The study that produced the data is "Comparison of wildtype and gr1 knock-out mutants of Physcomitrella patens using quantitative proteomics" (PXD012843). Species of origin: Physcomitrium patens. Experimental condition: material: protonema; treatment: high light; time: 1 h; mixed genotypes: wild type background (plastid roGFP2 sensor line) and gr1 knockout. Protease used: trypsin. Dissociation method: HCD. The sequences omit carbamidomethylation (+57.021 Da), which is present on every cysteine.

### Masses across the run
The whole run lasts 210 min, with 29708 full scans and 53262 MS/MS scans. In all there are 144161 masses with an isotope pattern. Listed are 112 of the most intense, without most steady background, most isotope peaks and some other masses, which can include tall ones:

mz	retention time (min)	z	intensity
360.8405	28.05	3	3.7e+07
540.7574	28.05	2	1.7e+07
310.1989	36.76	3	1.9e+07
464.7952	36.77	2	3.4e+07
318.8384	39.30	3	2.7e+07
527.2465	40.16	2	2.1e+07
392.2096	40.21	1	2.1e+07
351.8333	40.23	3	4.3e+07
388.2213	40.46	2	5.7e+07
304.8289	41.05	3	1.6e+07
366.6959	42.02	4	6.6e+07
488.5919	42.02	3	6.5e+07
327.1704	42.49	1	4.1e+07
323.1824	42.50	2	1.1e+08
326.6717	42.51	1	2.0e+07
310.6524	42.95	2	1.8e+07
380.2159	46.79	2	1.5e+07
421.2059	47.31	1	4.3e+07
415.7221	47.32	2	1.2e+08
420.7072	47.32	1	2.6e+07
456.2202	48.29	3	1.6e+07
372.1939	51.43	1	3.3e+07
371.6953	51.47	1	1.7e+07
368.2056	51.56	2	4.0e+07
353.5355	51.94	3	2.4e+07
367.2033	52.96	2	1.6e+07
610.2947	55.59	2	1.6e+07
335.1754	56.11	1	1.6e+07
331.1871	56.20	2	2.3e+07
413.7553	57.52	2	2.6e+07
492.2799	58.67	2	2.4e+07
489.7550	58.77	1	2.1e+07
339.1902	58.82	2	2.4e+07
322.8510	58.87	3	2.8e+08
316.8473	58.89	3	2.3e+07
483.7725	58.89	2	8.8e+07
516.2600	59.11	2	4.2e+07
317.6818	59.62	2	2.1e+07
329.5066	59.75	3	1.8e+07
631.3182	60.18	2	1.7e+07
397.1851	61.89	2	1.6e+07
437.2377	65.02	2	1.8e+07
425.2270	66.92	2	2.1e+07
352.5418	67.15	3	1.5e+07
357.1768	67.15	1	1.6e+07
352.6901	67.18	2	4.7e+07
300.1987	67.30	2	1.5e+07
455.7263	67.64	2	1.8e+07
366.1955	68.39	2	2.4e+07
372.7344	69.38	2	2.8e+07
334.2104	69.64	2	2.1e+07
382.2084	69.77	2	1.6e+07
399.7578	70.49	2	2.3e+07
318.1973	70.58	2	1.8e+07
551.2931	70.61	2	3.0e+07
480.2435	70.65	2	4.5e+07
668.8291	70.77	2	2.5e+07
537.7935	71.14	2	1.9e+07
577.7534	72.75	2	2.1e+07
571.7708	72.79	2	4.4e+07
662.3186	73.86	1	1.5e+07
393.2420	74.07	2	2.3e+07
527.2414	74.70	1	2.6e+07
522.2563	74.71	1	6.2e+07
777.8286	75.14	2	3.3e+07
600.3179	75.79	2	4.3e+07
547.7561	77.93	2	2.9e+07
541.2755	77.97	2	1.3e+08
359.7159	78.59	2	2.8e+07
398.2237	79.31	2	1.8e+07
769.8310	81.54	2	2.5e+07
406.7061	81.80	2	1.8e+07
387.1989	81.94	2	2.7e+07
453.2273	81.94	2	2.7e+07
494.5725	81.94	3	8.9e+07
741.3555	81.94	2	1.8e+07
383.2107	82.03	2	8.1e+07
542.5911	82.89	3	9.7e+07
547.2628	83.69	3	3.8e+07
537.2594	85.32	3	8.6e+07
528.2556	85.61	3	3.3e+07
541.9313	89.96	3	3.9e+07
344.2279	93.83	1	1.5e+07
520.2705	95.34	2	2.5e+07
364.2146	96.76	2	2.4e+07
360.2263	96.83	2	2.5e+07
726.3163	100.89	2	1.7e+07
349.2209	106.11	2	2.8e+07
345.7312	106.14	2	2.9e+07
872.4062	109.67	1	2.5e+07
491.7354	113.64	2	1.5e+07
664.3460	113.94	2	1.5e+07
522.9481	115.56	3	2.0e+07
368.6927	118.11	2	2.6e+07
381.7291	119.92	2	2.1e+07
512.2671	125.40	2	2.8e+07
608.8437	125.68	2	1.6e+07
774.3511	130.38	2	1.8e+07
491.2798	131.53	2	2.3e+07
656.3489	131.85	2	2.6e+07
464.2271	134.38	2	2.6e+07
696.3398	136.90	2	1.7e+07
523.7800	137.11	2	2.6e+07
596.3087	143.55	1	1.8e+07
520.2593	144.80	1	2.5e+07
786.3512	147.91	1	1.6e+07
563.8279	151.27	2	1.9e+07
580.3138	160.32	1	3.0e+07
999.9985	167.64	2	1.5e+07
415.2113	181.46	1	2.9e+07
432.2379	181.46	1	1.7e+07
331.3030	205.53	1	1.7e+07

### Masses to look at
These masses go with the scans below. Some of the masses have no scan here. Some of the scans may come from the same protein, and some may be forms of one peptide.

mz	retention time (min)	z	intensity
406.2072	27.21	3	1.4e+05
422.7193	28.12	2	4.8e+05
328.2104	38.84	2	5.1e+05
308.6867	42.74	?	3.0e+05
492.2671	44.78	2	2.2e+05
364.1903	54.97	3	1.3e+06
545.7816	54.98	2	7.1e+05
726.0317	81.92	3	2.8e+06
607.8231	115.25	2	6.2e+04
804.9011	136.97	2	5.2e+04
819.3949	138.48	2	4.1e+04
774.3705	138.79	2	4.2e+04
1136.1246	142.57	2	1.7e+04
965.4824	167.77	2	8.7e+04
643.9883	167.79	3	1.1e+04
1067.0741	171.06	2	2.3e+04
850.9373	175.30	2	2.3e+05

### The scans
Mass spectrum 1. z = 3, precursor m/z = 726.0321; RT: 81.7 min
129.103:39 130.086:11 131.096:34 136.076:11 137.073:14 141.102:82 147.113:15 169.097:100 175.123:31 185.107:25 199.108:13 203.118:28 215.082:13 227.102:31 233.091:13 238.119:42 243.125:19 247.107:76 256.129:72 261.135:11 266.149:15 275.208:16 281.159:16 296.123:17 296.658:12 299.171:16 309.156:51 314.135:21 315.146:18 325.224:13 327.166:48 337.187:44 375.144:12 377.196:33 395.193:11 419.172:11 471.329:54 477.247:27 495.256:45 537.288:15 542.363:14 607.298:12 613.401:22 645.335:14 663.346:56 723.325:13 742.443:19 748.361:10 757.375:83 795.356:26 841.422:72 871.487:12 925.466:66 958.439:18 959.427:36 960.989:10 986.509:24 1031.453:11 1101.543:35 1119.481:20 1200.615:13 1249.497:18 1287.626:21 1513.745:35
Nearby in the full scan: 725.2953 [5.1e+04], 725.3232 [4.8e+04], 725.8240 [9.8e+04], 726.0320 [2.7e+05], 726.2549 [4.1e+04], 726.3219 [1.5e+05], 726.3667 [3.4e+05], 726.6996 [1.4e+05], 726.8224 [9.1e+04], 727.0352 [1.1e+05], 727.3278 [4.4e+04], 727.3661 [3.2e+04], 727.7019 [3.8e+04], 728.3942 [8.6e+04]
Ranked matches: {"PASAPAPAPESVDDEEAAPVKK": 0.99}
From: Uncharacterized protein (LOC112273872, A0A7I4C500)
Explained peaks:
* 129.103 = y1-H2O
* 130.086 = y1-NH3
* 141.102 = a2
* 147.113 = y1
* 169.097 = b2
* 199.108 = int(PE-CO)
* 227.102 = int(PE)
* 238.119 = b3-H2O
* 256.129 = b3
* 266.149 = int(PAP)
* 275.208 = y2
* 296.123 = int(PES-H2O)
* 299.171 = a4
* 309.156 = b4-H2O
* 314.135 = int(PES)
* 325.224 = int(PVK)
* 327.166 = b4
* 337.187 = int(APAP)
* 395.193 = int(PAPE)
* 471.329 = y4
* 477.247 = b6-H2O
* 495.256 = b6
* 542.363 = y5
* 613.401 = y6
* 645.335 = b8-H2O
* 663.346 = b8
* 742.443 = y7
* 748.361 = y14-H2O++
* 757.375 = y14++
* 841.422 = y16++
* 871.487 = y8
* 925.466 = y18++
* 960.989 = y19++
* 986.509 = y9
* 1101.543 = y10
* 1200.615 = y11
* 1287.626 = y12
* 1513.745 = y14

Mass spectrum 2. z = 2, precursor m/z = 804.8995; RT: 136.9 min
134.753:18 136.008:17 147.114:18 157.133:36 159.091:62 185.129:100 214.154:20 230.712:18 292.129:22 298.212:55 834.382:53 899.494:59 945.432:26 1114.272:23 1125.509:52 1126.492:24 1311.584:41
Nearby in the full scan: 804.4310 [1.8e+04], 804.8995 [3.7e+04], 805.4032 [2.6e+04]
Ranked matches: {"ALLWYQGESDAVEK": 0.90}
From: Sialate O-acetylesterase domain-containing protein (LOC112295243, A0A7I4D455)
Explained peaks:
* 147.114 = y1
* 157.133 = a2
* 159.091 = immonium W
* 185.129 = b2
* 292.129 = int(YQ)
* 298.212 = b3
* 834.382 = y8
* 1125.509 = y10
* 1311.584 = y11

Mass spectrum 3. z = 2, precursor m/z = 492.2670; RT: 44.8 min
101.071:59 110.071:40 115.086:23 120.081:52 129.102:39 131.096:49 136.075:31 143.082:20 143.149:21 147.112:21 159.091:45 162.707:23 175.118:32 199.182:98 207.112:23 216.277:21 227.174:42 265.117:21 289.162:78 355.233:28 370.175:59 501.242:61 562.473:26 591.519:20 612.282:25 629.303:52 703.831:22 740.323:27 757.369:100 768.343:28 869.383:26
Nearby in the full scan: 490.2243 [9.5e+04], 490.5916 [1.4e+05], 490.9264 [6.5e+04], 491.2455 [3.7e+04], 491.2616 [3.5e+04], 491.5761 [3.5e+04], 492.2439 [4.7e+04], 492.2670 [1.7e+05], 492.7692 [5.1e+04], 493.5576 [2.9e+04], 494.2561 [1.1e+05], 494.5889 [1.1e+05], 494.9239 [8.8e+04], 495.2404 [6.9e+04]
Ranked matches: {"LLQQPDNR": 0.99}
From: Uncharacterized protein (LOC112275251, A0A2K1IM57)
Explained peaks:
* 101.071 = immonium Q
* 175.118 = y1
* 199.182 = a2
* 227.174 = b2
* 289.162 = y2
* 355.233 = b3
* 370.175 = y6-H2O++
* 501.242 = y4
* 612.282 = y5-NH3
* 629.303 = y5
* 740.323 = y6-NH3
* 757.369 = y6

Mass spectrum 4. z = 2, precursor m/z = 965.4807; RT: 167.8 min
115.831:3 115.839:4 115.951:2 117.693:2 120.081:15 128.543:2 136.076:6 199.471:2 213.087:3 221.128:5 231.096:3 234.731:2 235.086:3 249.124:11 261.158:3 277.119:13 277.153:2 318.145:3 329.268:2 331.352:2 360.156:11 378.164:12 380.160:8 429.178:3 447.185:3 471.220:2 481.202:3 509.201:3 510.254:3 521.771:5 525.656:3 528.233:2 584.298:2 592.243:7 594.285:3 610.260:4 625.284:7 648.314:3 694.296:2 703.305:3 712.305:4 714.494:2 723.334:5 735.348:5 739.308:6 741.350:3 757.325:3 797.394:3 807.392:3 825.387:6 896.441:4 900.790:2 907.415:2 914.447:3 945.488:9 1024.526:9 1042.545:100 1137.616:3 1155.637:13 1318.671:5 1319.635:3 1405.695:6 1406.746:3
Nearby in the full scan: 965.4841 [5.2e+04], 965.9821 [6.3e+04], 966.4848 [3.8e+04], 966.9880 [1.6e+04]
Ranked matches: {"FETFSYLPPLSDDSIAK": 0.99}
From: Ribulose bisphosphate carboxylase small subunit, chloroplastic (LOC112281851, A9T9D5)
Explained peaks:
* 120.081 = immonium F
* 136.076 = immonium Y
* 213.087 = int(ET-H2O)
* 231.096 = int(ET)
* 249.124 = a2
* 277.119 = b2
* 277.153 = int(YL)
* 360.156 = b3-H2O
* 378.164 = b3
* 510.254 = int(PPLSD)
* 521.771 = y10++
* 625.284 = int(PPLSDD)
* 648.314 = y6
* 735.348 = y7
* 757.325 = b6-H2O
* 945.488 = y9
* 1024.526 = y10-H2O
* 1042.545 = y10
* 1137.616 = y11-H2O
* 1155.637 = y11
* 1318.671 = y12
* 1405.695 = y13

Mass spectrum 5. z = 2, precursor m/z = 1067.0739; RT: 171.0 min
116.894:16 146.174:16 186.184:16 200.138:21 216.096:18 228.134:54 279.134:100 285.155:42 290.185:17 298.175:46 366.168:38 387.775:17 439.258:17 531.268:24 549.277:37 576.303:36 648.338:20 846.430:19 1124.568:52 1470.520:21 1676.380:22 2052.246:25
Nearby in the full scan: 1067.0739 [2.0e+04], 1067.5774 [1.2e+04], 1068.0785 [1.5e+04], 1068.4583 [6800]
Ranked matches: {"NIGIGLDQVVPGHGTVPLSPY": 0.90}
From: 30S ribosomal protein 3, chloroplastic (LOC112293724, A0A2K1J6X4)
Explained peaks:
* 200.138 = a2
* 228.134 = b2
* 279.134 = y2
* 285.155 = b3
* 298.175 = int(TVP)
* 366.168 = y3
* 549.277 = int(PGHGTV)
* 576.303 = y5
* 1124.568 = y11

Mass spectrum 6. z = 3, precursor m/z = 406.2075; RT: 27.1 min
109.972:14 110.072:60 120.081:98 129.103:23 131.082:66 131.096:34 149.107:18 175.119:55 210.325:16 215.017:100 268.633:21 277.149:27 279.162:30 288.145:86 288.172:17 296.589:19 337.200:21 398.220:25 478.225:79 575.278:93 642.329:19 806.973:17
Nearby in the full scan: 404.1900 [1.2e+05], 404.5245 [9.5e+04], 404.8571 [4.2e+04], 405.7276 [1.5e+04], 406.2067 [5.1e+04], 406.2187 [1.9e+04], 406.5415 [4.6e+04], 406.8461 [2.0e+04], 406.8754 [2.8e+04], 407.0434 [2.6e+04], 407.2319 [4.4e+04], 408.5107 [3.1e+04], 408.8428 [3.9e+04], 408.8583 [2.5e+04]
Ranked matches: {"KAHFSAPSSER": 0.90}
From: KOW domain-containing protein (LOC112287319, A0A2K1JYK7)
Explained peaks:
* 110.072 = immonium H
* 120.081 = immonium F
* 175.119 = y1
* 277.149 = b5-H2O++
* 288.145 = y5++
* 337.200 = b3
* 478.225 = y4
* 575.278 = y5
* 642.329 = b6

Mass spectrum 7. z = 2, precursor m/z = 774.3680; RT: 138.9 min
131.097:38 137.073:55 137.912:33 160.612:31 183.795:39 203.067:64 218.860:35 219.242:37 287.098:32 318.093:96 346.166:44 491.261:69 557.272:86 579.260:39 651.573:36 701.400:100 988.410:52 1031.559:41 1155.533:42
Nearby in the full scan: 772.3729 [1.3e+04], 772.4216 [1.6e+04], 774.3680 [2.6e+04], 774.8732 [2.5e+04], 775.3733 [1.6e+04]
Ranked matches: {"SDDAETDLPIACLK": 0.90}
From: Vacuolar protein sorting-associated protein 62 (LOC112292379, A0A2K1JCH7)
Explained peaks:
* 203.067 = b2
* 318.093 = b3
* 491.261 = y4
* 701.400 = y6

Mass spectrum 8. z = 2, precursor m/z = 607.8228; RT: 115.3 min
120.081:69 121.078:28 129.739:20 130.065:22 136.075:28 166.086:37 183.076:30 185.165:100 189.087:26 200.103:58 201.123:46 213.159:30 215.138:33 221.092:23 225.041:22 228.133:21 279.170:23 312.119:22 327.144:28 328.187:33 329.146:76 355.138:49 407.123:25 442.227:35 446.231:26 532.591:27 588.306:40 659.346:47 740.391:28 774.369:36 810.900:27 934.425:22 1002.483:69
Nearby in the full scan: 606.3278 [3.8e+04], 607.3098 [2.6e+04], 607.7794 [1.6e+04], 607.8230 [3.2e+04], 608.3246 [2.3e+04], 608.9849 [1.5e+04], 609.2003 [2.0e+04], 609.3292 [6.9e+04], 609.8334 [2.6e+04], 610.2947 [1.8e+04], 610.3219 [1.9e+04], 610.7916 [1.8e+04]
Ranked matches: {"IVDLDAGLNER": 0.99}
From: Metaxin (LOC112289806, A9TLX7)
Explained peaks:
* 185.165 = a2
* 213.159 = b2
* 328.187 = b3
* 588.306 = y5
* 659.346 = y6
* 774.369 = y7
* 1002.483 = y9

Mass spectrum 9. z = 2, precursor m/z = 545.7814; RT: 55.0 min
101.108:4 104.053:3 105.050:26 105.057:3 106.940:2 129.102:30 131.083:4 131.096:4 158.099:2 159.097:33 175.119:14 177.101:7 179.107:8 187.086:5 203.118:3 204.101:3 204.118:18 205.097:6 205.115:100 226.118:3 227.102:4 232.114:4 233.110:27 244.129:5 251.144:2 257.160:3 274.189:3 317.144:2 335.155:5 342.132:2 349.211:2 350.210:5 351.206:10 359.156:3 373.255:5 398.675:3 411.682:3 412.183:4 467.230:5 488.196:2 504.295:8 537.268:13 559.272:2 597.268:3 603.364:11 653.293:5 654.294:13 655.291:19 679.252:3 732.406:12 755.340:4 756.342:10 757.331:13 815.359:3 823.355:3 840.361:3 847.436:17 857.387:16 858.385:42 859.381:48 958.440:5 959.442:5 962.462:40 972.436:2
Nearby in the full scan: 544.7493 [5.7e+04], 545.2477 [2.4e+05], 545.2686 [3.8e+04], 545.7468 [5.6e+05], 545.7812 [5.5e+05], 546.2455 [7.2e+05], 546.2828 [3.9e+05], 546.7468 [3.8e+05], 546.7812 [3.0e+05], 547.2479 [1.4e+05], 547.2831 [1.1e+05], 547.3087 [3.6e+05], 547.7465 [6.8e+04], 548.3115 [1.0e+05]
Ranked matches: {"KDDEVMVVR": 0.99}
From: KOW domain-containing protein (LOC112287319, A0A2K1JYK7)
Explained peaks:
* 101.108 = a1
* 104.053 = immonium M
* 175.119 = y1
* 226.118 = b2-H2O
* 227.102 = b2-NH3
* 244.129 = b2
* 257.160 = y2-NH3
* 274.189 = y2
* 342.132 = b3-NH3
* 359.156 = b3
* 373.255 = y3
* 488.196 = b4
* 504.295 = y4
* 537.268 = precursor-NH3++
* 603.364 = y5
* 732.406 = y6
* 847.436 = y7
* 962.462 = y8

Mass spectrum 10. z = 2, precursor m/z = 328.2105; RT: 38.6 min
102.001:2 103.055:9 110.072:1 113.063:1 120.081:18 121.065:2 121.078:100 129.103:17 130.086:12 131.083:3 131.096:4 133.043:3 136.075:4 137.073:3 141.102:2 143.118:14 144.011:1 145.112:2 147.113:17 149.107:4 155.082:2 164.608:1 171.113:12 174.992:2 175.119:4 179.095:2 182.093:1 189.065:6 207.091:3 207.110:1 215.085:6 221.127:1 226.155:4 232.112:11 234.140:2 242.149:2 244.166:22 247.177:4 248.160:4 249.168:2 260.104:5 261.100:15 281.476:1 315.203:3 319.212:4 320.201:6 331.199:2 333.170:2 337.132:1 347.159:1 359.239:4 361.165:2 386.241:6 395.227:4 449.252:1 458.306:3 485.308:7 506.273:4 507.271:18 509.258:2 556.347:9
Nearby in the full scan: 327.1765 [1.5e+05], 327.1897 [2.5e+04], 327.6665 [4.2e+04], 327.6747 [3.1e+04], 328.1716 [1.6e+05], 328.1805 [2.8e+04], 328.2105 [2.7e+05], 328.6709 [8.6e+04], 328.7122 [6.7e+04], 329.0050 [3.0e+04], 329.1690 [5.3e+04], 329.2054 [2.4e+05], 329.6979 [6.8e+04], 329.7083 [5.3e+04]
Ranked matches: {"VAVAAPK": 0.99}
From: 30S ribosomal protein 3, chloroplastic (LOC112293724, A0A2K1J6X4)
Explained peaks:
* 129.103 = y1-H2O
* 130.086 = y1-NH3
* 143.118 = a2
* 147.113 = y1
* 171.113 = b2
* 226.155 = y2-H2O
* 242.149 = int(AVA)
* 244.166 = y2
* 315.203 = y3
* 386.241 = y4
* 485.308 = y5
* 556.347 = y6

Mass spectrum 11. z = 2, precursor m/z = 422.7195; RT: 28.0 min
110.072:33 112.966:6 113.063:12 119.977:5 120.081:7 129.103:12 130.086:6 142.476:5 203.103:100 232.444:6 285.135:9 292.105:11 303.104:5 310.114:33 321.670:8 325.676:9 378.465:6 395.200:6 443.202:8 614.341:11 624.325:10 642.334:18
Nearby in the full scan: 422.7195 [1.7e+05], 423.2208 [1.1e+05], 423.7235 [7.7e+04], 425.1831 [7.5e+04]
Ranked matches: no reliable match

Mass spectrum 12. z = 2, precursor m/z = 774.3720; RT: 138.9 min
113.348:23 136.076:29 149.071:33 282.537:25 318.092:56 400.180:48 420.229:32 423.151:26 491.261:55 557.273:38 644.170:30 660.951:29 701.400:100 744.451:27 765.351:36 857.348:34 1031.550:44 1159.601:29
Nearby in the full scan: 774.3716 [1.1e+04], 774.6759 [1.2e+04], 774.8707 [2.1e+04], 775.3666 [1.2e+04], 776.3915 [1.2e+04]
The same precursor as scan 7 and at about the same time. The peaks in common include scan 7's b3, y4 and y6.
Ranked matches: {"SDDAETDLPIACLK": 0.90}
From: Vacuolar protein sorting-associated protein 62 (LOC112292379, A0A2K1JCH7)
Explained peaks:
* 318.092 = b3
* 420.229 = y3
* 491.261 = y4
* 701.400 = y6
* 765.351 = precursor-H2O++
* 1159.601 = y10

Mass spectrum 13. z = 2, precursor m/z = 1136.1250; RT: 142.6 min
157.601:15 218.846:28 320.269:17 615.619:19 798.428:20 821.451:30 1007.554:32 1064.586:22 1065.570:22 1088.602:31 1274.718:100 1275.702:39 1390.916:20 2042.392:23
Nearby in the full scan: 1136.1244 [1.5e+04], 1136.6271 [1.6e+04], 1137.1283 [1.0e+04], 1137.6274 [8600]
Ranked matches: {"IIGEVSQAAQPLGPPLAQDAKPA": 0.60}
From: Uncharacterized protein (LOC112273872, A0A7I4C500), if the peptide is right
Explained peaks:
* 798.428 = b8
* 1007.554 = y10
* 1064.586 = y11
* 1274.718 = y13

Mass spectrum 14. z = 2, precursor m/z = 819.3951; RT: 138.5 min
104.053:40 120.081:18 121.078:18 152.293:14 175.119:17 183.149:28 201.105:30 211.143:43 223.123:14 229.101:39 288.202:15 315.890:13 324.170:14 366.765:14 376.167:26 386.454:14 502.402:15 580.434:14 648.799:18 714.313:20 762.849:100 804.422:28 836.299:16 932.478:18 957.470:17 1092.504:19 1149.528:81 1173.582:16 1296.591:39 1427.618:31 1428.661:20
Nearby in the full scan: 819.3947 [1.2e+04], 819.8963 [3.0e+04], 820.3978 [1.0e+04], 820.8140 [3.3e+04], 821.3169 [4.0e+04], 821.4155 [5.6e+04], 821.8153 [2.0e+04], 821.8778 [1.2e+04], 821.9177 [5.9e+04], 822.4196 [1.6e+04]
Ranked matches: {"LPMFGCQDSSQVLR": 0.99}
From: Ribulose bisphosphate carboxylase small subunit, chloroplastic (LOC112281851, A9T9D5)
Explained peaks:
* 104.053 = immonium M
* 120.081 = immonium F
* 175.119 = y1
* 183.149 = a2
* 201.105 = int(PM-CO)
* 211.143 = b2
* 229.101 = int(PM)
* 288.202 = y2
* 324.170 = b3-H2O
* 376.167 = int(PMF)
* 648.799 = y11++
* 714.313 = y12++
* 762.849 = y13++
* 804.422 = y7
* 932.478 = y8
* 1092.504 = y9
* 1149.528 = y10
* 1296.591 = y11
* 1427.618 = y12

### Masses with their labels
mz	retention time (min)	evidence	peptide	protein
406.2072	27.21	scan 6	KAHFSAPSSER	KOW domain-containing protein (A0A2K1JYK7)
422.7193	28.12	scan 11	unknown	-
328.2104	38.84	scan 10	VAVAAPK	30S ribosomal protein 3, chloroplastic (A0A2K1J6X4)
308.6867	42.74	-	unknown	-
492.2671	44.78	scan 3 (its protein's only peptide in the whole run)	LLQQPDNR	Uncharacterized protein (A0A2K1IM57) (rests on one peptide)
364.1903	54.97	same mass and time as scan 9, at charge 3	KDDEVMVVR	KOW domain-containing protein (A0A2K1JYK7)
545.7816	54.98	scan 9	KDDEVMVVR	KOW domain-containing protein (A0A2K1JYK7)
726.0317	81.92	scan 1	PASAPAPAPESVDDEEAAPVKK	Uncharacterized protein (A0A7I4C500)
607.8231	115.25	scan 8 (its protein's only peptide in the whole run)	IVDLDAGLNER	Metaxin (A9TLX7) (rests on one peptide)
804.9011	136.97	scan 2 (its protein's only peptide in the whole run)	ALLWYQGESDAVEK	Sialate O-acetylesterase domain-containing protein (A0A7I4D455) (rests on one peptide)
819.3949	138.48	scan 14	LPMFGCQDSSQVLR	Ribulose bisphosphate carboxylase small subunit, chloroplastic (A9T9D5)
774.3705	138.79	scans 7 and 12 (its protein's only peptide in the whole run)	SDDAETDLPIACLK	Vacuolar protein sorting-associated protein 62 (A0A2K1JCH7) (rests on one peptide)
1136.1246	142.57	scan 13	IIGEVSQAAQPLGPPLAQDAKPA (uncertain)	Uncharacterized protein (A0A7I4C500), if the peptide is right
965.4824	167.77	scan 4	FETFSYLPPLSDDSIAK	Ribulose bisphosphate carboxylase small subunit, chloroplastic (A9T9D5)
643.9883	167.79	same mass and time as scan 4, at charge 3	FETFSYLPPLSDDSIAK	Ribulose bisphosphate carboxylase small subunit, chloroplastic (A9T9D5)
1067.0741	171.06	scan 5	NIGIGLDQVVPGHGTVPLSPY	30S ribosomal protein 3, chloroplastic (A0A2K1J6X4)
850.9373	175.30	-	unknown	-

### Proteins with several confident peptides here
- Scans 4 and 14: 2 peptides of Ribulose bisphosphate carboxylase small subunit, chloroplastic (LOC112281851, A9T9D5). These scans cover residues 73-89 and 133-146 of its 182 residues.
- Scans 5 and 10: 2 peptides of 30S ribosomal protein 3, chloroplastic (LOC112293724, A0A2K1J6X4). These scans cover residues 93-99 and 113-133 of its 181 residues.
- Scans 6 and 9: 2 peptides of KOW domain-containing protein (LOC112287319, A0A2K1JYK7). These scans cover residues 16-26 and 51-59 of its 147 residues.